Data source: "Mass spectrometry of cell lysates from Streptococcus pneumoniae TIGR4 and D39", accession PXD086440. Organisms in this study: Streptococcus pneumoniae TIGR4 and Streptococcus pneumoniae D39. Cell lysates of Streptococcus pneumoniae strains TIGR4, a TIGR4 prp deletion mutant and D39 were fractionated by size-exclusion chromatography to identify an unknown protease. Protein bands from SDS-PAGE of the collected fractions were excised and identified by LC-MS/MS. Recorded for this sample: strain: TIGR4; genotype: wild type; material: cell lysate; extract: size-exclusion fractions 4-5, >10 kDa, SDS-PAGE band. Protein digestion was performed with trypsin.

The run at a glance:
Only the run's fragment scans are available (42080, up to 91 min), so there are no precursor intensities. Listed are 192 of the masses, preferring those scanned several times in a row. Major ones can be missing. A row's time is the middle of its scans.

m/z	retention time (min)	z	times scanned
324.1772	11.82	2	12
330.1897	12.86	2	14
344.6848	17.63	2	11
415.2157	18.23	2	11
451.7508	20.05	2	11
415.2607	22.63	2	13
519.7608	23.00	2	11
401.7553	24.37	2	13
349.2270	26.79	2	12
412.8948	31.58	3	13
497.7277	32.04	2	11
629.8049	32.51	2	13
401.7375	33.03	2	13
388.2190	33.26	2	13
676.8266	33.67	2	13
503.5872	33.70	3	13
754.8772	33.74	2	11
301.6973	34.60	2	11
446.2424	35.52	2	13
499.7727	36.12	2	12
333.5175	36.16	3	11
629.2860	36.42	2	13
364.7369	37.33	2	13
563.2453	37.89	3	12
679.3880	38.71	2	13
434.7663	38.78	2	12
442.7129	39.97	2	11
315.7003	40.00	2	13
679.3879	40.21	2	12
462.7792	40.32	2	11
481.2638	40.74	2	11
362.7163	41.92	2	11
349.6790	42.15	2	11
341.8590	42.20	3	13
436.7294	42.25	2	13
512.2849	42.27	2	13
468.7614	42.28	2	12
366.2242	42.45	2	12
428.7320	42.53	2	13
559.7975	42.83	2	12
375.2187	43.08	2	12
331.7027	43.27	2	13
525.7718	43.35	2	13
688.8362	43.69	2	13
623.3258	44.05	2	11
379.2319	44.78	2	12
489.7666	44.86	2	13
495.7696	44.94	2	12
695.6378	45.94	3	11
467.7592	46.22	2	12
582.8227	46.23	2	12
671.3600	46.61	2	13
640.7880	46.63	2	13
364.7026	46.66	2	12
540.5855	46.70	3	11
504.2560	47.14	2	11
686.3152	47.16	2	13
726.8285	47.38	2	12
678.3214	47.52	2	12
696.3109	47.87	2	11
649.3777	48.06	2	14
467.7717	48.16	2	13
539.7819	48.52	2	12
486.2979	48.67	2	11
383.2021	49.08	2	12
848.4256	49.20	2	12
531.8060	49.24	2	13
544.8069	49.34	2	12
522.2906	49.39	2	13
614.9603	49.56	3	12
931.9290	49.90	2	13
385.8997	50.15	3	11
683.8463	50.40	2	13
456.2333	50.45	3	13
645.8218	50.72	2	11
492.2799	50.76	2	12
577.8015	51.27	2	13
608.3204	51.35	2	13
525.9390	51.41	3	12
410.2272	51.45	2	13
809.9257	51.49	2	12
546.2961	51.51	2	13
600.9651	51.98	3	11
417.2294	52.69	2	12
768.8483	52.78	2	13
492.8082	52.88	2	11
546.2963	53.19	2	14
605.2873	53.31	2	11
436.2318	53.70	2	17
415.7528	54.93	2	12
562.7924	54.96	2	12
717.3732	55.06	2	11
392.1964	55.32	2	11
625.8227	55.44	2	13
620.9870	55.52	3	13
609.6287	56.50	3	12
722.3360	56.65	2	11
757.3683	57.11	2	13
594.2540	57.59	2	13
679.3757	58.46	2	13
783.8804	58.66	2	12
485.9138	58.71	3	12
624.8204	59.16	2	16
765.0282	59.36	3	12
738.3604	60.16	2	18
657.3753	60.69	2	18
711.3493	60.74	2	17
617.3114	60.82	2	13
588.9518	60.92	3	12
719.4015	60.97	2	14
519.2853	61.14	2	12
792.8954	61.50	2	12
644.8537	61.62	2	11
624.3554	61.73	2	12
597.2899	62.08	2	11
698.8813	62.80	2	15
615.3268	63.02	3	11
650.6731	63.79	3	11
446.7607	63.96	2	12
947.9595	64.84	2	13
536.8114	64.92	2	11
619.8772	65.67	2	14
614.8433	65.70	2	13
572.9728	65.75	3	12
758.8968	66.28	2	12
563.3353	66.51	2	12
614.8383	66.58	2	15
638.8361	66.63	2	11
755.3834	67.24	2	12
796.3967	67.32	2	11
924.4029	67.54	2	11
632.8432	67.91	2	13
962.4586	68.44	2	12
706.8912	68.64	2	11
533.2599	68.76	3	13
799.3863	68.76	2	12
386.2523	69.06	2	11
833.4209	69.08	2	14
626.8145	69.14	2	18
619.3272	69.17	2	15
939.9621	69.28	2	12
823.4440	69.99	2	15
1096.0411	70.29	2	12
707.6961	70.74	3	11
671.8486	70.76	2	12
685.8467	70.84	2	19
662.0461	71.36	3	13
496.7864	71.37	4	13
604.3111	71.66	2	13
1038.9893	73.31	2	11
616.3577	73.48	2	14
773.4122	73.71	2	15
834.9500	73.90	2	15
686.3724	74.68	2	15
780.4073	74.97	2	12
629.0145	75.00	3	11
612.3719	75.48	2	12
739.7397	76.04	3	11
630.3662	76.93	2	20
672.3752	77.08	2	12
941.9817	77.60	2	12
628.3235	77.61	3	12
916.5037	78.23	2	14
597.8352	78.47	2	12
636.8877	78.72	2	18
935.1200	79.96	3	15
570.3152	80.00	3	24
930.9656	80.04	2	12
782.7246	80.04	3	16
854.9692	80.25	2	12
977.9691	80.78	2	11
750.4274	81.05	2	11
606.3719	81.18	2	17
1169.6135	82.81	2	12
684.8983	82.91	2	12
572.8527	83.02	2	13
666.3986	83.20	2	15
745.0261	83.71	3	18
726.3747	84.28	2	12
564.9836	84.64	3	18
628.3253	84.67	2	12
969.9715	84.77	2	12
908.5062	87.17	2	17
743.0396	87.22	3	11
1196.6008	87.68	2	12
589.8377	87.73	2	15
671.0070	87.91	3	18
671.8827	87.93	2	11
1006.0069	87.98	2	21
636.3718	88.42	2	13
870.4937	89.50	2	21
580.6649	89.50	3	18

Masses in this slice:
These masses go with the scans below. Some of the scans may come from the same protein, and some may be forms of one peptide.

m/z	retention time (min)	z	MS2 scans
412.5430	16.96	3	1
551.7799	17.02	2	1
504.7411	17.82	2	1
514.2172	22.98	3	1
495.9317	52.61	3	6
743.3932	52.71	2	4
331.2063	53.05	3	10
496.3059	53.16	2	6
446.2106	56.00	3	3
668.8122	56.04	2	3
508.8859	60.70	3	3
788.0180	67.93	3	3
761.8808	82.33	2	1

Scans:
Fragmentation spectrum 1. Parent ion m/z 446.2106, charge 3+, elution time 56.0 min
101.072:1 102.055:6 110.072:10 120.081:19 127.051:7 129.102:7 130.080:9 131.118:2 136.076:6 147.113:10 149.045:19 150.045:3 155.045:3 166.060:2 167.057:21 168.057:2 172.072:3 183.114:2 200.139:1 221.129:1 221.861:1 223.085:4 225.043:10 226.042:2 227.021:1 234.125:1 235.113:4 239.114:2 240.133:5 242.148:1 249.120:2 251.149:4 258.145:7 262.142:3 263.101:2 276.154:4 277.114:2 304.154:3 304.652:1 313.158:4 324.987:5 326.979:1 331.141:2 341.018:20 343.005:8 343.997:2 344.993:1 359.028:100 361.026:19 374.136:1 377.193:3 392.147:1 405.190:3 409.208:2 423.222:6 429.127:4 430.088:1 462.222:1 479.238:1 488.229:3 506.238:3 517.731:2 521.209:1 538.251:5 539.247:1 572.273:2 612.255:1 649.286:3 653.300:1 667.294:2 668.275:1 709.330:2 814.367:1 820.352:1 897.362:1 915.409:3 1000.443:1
Candidates, best first:
1. GNLHTFEDFEK - 0.99
Source protein: Oligoendopeptidase F, putative (SPD_1571, A0A0H2ZPT7)
Fragment matches: 102.055 E immonium, 110.072 H immonium, 120.081 F immonium, 129.102 y1-H2O, 147.113 y1, 155.045 b2-NH3, 172.072 b2, 258.145 y2-H2O, 276.154 y2, 374.136 FED-H2O internal, 392.147 FED internal, 405.190 b4-NH3, 423.222 y3, 506.238 b5-NH3, 517.731 y8-H2O++, 538.251 y4, 649.286 y5-H2O, 653.300 b6-NH3, 667.294 y5, 814.367 y6, 915.409 y7

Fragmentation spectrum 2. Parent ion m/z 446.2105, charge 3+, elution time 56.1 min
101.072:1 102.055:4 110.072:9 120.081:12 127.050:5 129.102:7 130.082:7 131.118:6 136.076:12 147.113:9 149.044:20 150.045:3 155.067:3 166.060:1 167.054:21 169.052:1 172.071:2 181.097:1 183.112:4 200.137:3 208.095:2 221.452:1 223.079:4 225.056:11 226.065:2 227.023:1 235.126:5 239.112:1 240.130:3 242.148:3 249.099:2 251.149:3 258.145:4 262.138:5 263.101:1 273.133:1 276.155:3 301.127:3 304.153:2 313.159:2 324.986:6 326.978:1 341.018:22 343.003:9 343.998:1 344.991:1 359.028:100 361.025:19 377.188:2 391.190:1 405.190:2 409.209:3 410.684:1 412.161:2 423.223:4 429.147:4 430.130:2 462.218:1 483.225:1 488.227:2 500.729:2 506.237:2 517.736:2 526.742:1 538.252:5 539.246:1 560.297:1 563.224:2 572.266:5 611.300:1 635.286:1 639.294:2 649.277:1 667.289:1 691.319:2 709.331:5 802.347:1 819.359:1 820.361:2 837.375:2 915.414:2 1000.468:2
The same precursor as scan 1 and at about the same time. The peaks in common include that scan's b2, y1, y2, y3, y4, y5 and y7.
Candidates, best first:
1. GNLHTFEDFEK - 0.99
Source protein: Oligoendopeptidase F, putative (SPD_1571, A0A0H2ZPT7)
Fragment matches: 102.055 E immonium, 110.072 H immonium, 120.081 F immonium, 129.102 y1-H2O, 147.113 y1, 172.071 b2, 258.145 y2-H2O, 262.138 b5++, 276.155 y2, 391.190 b7-H2O++, 405.190 b4-NH3, 423.223 y3, 506.237 b5-NH3, 517.736 y8-H2O++, 526.742 y8++, 538.252 y4, 649.277 y5-H2O, 667.289 y5, 915.414 y7

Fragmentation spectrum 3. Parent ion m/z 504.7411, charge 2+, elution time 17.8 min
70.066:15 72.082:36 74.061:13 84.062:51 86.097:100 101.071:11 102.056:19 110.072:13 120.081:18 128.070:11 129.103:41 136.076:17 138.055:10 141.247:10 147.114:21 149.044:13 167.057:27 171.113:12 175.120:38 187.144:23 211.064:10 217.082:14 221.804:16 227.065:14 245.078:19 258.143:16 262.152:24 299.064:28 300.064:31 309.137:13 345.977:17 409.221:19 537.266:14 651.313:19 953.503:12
Candidates, best first:
1. EDINQFSR - 0.99
Source protein: Oligoendopeptidase F, putative (SPD_1571, A0A0H2ZPT7)
Fragment matches: 86.097 L/I immonium, 101.071 Q immonium, 102.056 a1, 120.081 F immonium, 175.120 y1, 217.082 a2, 227.065 b2-H2O, 245.078 b2, 262.152 y2, 409.221 y3

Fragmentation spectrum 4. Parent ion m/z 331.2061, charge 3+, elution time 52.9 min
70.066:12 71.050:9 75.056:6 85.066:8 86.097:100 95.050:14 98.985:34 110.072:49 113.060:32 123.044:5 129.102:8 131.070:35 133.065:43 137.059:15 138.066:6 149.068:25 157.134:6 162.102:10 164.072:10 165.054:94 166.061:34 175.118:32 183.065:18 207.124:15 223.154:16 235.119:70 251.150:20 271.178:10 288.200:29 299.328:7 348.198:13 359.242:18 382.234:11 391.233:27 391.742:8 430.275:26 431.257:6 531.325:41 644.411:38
Candidates, best first:
1. LPHLTAAIR - 0.99
Source protein: Oligoendopeptidase F, putative (SPD_1571, A0A0H2ZPT7)
Fragment matches: 70.066 P immonium, 86.097 L/I immonium, 110.072 H immonium, 175.118 y1, 207.124 PH-CO internal, 223.154 HL-CO internal, 235.119 PH internal, 251.150 HL internal, 271.178 y2-NH3, 288.200 y2, 348.198 b3, 359.242 y3, 382.234 y7-H2O++, 391.233 y7++, 430.275 y4, 431.257 y8-NH3++, 531.325 y5, 644.411 y6

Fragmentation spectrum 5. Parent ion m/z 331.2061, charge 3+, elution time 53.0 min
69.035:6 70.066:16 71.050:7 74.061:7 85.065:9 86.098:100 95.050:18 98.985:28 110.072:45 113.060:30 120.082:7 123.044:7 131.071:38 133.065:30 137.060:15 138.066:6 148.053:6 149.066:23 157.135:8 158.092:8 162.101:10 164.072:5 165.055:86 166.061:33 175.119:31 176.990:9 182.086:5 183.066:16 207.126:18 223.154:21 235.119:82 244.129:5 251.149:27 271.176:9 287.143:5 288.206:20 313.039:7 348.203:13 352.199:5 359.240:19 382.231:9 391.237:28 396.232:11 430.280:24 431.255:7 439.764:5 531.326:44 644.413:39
The same precursor as scan 4 and at about the same time. Recurring here: scan 4's b3, y1, y2, y3, y4, y5, y6 and y7++.
Candidates, best first:
1. LPHLTAAIR - 0.99
Source protein: Oligoendopeptidase F, putative (SPD_1571, A0A0H2ZPT7)
Fragment matches: 70.066 P immonium, 74.061 T immonium, 86.098 L/I immonium, 110.072 H immonium, 158.092 y1-NH3, 175.119 y1, 207.126 y4-NH3++, 223.154 HL-CO internal, 235.119 PH internal, 244.129 TAA internal, 251.149 HL internal, 271.176 y2-NH3, 288.206 y2, 348.203 b3, 352.199 HLT internal, 359.240 y3, 382.231 y7-H2O++, 391.237 y7++, 430.280 y4, 431.255 y8-NH3++, 439.764 y8++, 531.326 y5, 644.413 y6

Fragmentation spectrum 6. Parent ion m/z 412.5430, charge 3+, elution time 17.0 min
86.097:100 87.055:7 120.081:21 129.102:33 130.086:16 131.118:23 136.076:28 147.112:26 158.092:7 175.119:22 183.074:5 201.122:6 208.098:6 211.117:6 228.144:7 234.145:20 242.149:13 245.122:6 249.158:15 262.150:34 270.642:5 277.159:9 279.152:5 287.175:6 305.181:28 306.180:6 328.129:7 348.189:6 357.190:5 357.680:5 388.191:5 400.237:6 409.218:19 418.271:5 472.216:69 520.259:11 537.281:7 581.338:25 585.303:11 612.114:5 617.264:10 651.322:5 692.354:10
Compared with scan 3, this peptide measures about 227.14 Da heavier. The peaks in common include scan 3's y1, y2 and y3. Moved by the same mass: that scan's b2 to 472.216 (b4 here).
Candidates, best first:
1. AREDINQFSR - 0.99
Source protein: Oligoendopeptidase F, putative (SPD_1571, A0A0H2ZPT7)
Fragment matches: 86.097 L/I immonium, 87.055 N immonium, 120.081 F immonium, 158.092 y1-NH3, 175.119 y1, 211.117 b2-NH3, 228.144 b2, 245.122 y2-NH3, 262.150 y2, 357.190 b3, 409.218 y3, 472.216 b4, 520.259 y4-NH3, 537.281 y4, 585.303 b5, 651.322 y5

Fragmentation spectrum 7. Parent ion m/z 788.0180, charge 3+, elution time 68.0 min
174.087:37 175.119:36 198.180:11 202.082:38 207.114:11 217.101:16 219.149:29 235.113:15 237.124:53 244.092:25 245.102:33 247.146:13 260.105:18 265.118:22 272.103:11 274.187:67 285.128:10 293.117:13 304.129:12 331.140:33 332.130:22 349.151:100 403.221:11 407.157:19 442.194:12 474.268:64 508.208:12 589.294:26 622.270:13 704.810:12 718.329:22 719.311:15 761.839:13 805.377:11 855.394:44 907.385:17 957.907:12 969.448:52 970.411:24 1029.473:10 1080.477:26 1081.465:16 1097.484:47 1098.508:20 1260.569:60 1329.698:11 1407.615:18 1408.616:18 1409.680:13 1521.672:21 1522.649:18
Candidates, best first:
1. NSFVTYENFYQNHEDAEVR - 0.99
Source protein: Oligoendopeptidase F, putative (SPD_1571, A0A0H2ZPT7)
Fragment matches: 174.087 a2, 175.119 y1, 202.082 b2, 219.149 FV-CO internal, 237.124 TY-CO internal, 244.092 EN internal, 247.146 FV internal, 265.118 TY internal, 274.187 y2, 331.140 b3-H2O, 332.130 b3-NH3, 349.151 b3, 407.157 YEN internal, 474.268 y4, 589.294 y5, 622.270 y10-NH3++, 718.329 y6, 855.394 y7, 907.385 y14++, 957.907 y15++, 969.448 y8, 1080.477 y9-NH3, 1097.484 y9, 1260.569 y10, 1407.615 y11, 1408.616 y11 M+1, 1521.672 y12

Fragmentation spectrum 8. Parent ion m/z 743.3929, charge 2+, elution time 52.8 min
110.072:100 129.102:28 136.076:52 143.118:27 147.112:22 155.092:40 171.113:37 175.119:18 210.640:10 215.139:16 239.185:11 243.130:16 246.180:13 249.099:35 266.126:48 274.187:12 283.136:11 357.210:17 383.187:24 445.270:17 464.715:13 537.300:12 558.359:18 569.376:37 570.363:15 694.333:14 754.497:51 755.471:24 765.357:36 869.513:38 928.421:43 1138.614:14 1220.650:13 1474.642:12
Candidates, best first:
1. HQNTAAAAYLAQVK - 0.99
Source protein: Oligoendopeptidase F, putative (SPD_1571, A0A0H2ZPT7)
Fragment matches: 110.072 H immonium, 129.102 y1-H2O, 136.076 Y immonium, 147.112 y1, 246.180 y2, 249.099 b2-NH3, 266.126 b2, 357.210 y3-NH3, 383.187 b8++, 445.270 y4, 464.715 b9++, 558.359 y5, 694.333 b7, 765.357 b8, 928.421 b9, 1220.650 y12

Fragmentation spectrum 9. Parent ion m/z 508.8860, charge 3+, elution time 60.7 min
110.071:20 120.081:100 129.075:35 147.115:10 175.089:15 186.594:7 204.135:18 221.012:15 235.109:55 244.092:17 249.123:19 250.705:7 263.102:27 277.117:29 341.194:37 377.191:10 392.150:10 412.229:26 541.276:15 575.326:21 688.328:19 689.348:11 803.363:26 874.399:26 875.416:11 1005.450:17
Candidates, best first:
1. AGDFEMADFEAHGK - 0.99
Source protein: Oligoendopeptidase F, putative (SPD_1571, A0A0H2ZPT7)
Fragment matches: 110.071 H immonium, 120.081 F immonium, 147.115 y1, 204.135 y2, 235.109 DF-CO internal, 244.092 b3, 249.123 FE-CO internal, 263.102 DF internal, 277.117 FE internal, 341.194 y3, 412.229 y4, 541.276 y5, 688.328 y6, 803.363 y7, 874.399 y8, 1005.450 y9

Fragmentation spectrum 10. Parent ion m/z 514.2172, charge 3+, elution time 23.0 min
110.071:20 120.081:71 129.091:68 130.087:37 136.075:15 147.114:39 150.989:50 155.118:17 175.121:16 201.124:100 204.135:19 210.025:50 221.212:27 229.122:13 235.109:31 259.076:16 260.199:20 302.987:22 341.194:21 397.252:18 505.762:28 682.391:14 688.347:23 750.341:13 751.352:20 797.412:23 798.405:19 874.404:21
Relative to scan 9, this peptide measures about 15.99 Da heavier. Recurring here: that scan's y1, y2, y3 and y8.
Candidates, best first:
1. AGDFEM(ox)ADFEAHGK - 0.90
Source protein: Oligoendopeptidase F, putative (SPD_1571, A0A0H2ZPT7)
Fragment matches: 110.071 H immonium, 120.081 F immonium, 130.087 y1-NH3, 147.114 y1, 204.135 y2, 341.194 y3, 688.347 y6, 874.404 y8

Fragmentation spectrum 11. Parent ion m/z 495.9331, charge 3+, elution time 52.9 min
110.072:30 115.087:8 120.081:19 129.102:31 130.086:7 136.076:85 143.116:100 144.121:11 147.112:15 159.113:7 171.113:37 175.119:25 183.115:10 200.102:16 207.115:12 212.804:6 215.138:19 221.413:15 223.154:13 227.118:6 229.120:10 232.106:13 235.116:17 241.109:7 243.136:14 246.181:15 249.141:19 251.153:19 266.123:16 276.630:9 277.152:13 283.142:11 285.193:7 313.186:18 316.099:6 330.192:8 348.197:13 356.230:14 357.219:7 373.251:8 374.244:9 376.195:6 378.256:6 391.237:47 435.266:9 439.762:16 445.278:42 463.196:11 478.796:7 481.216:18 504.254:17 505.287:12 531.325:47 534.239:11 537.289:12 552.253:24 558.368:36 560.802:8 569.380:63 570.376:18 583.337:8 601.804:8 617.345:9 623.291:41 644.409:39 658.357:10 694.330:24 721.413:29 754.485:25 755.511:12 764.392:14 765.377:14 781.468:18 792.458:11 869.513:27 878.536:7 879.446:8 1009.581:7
Same neutral mass as scan 8, in a different charge state and at about the same time. The peaks in common include that scan's b2, b7, y1, y2, y4 and y5.
Candidates, best first:
1. HQNTAAAAYLAQVK - 0.99
Source protein: Oligoendopeptidase F, putative (SPD_1571, A0A0H2ZPT7)
Fragment matches: 110.072 H immonium, 129.102 y1-H2O, 130.086 y1-NH3, 136.076 Y immonium, 147.112 y1, 232.106 b4-H2O++, 241.109 b4++, 246.181 y2, 266.123 b2, 276.630 b5++, 313.186 LAQ internal, 356.230 y3-H2O, 357.219 y3-NH3, 374.244 y3, 445.278 y4, 463.196 b4-H2O, 481.216 b4, 534.239 b5-H2O, 552.253 b5, 558.368 y5, 623.291 b6, 694.330 b7, 721.413 y6, 765.377 b8, 792.458 y7

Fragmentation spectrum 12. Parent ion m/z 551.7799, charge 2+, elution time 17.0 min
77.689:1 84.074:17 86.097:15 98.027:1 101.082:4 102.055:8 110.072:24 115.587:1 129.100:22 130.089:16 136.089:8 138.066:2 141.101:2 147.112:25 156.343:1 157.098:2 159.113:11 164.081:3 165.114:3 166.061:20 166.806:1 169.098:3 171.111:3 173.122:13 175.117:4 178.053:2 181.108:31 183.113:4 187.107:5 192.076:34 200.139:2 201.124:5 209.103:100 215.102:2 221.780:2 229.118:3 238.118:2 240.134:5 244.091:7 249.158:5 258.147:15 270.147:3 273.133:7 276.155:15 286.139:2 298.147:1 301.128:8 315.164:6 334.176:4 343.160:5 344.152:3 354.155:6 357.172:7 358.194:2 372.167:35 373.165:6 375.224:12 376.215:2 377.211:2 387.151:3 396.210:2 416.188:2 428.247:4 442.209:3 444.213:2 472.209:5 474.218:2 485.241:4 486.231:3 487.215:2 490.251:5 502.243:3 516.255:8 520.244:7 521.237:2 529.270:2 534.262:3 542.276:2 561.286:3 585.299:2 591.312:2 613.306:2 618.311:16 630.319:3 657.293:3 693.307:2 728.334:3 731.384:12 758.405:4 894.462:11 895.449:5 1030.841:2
Candidates, best first:
1. AHYLGADVEK - 0.99
Source protein: Oligoendopeptidase F, putative (SPD_1571, A0A0H2ZPT7)
Fragment matches: 86.097 L/I immonium, 102.055 E immonium, 110.072 H immonium, 130.089 y1-NH3, 147.112 y1, 171.111 LG internal, 181.108 a2, 187.107 DV-CO internal, 201.124 VE-CO internal, 209.103 b2, 215.102 DV internal, 229.118 VE internal, 244.091 GAD internal, 258.147 y2-H2O, 273.133 HY-CO internal, 276.155 y2, 286.139 ADV internal, 301.128 HY internal, 334.176 YLG internal, 343.160 GADV internal, 354.155 b3-H2O, 358.194 y3-NH3, 372.167 b3, 375.224 y3, 485.241 b4, 490.251 y4, 516.255 y9++, 542.276 b5, 561.286 y5, 613.306 b6, 618.311 y6, 728.334 b7, 731.384 y7, 894.462 y8

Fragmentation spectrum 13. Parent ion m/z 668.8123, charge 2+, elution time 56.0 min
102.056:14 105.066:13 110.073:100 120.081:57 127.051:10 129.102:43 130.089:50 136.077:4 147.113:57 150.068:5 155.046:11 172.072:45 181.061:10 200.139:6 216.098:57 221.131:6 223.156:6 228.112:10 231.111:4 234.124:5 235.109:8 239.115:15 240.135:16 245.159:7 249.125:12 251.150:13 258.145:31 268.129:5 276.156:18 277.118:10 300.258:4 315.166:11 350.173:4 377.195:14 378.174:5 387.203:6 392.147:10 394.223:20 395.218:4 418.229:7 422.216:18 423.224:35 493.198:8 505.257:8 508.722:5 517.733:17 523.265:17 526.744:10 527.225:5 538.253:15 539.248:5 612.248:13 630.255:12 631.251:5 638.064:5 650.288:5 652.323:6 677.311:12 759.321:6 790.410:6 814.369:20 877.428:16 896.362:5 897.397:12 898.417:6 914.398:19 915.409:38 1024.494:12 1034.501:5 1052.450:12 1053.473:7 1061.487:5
The same neutral mass as scan 1, in a different charge state and at about the same time. Recurring here: scan 1's b2, y1, y2, y3, y4, y6 and y7.
Candidates, best first:
1. GNLHTFEDFEK - 0.99
Source protein: Oligoendopeptidase F, putative (SPD_1571, A0A0H2ZPT7)
Fragment matches: 102.056 E immonium, 110.073 H immonium, 120.081 F immonium, 129.102 y1-H2O, 130.089 y1-NH3, 147.113 y1, 155.046 b2-NH3, 172.072 b2, 221.131 TF-CO internal, 223.156 LH-CO internal, 231.111 TF-H2O internal, 239.115 HT internal, 249.125 TF internal, 251.150 LH internal, 258.145 y2-H2O, 268.129 b3-NH3, 276.156 y2, 277.118 FE internal, 392.147 FED internal, 394.223 a4, 422.216 b4, 423.224 y3, 505.257 b5-H2O, 517.733 y8-H2O++, 523.265 b5, 526.744 y8++, 538.253 y4, 652.323 b6-H2O, 814.369 y6, 897.397 y7-H2O, 914.398 b8, 915.409 y7, 1052.450 y8, 1061.487 b9

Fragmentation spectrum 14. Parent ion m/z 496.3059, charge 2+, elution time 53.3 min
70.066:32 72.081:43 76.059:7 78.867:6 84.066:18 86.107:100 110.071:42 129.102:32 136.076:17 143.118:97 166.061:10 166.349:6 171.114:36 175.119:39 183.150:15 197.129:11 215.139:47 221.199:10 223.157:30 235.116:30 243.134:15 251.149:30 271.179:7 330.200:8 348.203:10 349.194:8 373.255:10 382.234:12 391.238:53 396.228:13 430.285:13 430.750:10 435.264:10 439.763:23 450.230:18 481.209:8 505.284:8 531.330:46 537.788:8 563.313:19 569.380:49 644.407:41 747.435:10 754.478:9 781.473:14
Same neutral mass as scan 4, in a different charge state and at about the same time. Shared peaks include scan 4's b3, y1, y4, y5, y6 and y7++.
Candidates, best first:
1. LPHLTAAIR - 0.99
Source protein: Oligoendopeptidase F, putative (SPD_1571, A0A0H2ZPT7)
Fragment matches: 70.066 P immonium, 110.071 H immonium, 175.119 y1, 183.150 a2, 271.179 y2-NH3, 348.203 b3, 382.234 y7-H2O++, 391.238 y7++, 430.285 y4, 439.763 y8++, 531.330 y5, 644.407 y6, 781.473 y7

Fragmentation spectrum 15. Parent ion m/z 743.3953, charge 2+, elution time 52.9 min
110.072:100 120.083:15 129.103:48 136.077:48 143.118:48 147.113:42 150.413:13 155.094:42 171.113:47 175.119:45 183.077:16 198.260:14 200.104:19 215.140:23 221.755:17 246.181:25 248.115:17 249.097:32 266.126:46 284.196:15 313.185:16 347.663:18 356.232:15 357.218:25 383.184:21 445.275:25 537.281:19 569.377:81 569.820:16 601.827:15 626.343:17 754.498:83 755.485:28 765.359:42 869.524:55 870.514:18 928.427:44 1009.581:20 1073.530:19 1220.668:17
The same neutral mass as scan 11, at another charge and at about the same time. The peaks in common include scan 11's b2, b8, y1, y2 and y4.
Candidates, best first:
1. HQNTAAAAYLAQVK - 0.99
Source protein: Oligoendopeptidase F, putative (SPD_1571, A0A0H2ZPT7)
Fragment matches: 110.072 H immonium, 129.103 y1-H2O, 136.077 Y immonium, 147.113 y1, 200.104 AQ internal, 246.181 y2, 248.115 b2-H2O, 249.097 b2-NH3, 266.126 b2, 313.185 LAQ internal, 347.663 b7++, 357.218 y3-NH3, 383.184 b8++, 445.275 y4, 601.827 y12-H2O++, 765.359 b8, 928.427 b9, 1220.668 y12

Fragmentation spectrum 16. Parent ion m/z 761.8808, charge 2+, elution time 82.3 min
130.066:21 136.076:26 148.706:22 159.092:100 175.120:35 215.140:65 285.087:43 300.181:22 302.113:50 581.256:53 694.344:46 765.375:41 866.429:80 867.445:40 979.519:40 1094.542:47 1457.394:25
Candidates, best first:
1. ELWDLTALYQDR - 0.99
Source protein: Oligoendopeptidase F, putative (SPD_1571, A0A0H2ZPT7)
Fragment matches: 136.076 Y immonium, 159.092 W immonium, 175.120 y1, 215.140 a2, 302.113 WD internal, 581.256 y4, 694.344 y5, 765.375 y6, 866.429 y7, 979.519 y8, 1094.542 y9

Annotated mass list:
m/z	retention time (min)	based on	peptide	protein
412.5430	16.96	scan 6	AREDINQFSR	Oligoendopeptidase F, putative (A0A0H2ZPT7)
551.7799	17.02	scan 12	AHYLGADVEK	Oligoendopeptidase F, putative (A0A0H2ZPT7)
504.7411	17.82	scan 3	EDINQFSR	Oligoendopeptidase F, putative (A0A0H2ZPT7)
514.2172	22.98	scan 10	AGDFEM(ox)ADFEAHGK	Oligoendopeptidase F, putative (A0A0H2ZPT7)
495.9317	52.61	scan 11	HQNTAAAAYLAQVK	Oligoendopeptidase F, putative (A0A0H2ZPT7)
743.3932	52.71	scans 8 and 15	HQNTAAAAYLAQVK	Oligoendopeptidase F, putative (A0A0H2ZPT7)
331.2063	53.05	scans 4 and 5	LPHLTAAIR	Oligoendopeptidase F, putative (A0A0H2ZPT7)
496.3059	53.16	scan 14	LPHLTAAIR	Oligoendopeptidase F, putative (A0A0H2ZPT7)
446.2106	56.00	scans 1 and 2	GNLHTFEDFEK	Oligoendopeptidase F, putative (A0A0H2ZPT7)
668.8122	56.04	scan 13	GNLHTFEDFEK	Oligoendopeptidase F, putative (A0A0H2ZPT7)
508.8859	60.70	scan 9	AGDFEMADFEAHGK	Oligoendopeptidase F, putative (A0A0H2ZPT7)
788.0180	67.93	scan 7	NSFVTYENFYQNHEDAEVR	Oligoendopeptidase F, putative (A0A0H2ZPT7)
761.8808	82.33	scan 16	ELWDLTALYQDR	Oligoendopeptidase F, putative (A0A0H2ZPT7)

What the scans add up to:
- Scans 1, 2, 3, 4, 5, 6, 7, 8, 9, 10, 11, 12, 13, 14, 15 and 16: 9 peptides of Oligoendopeptidase F, putative (SPD_1571, A0A0H2ZPT7). These scans cover residues 13-24, 34-43, 47-57, 128-136, 143-152, 173-186, 190-208 and 222-235 of its 598 residues.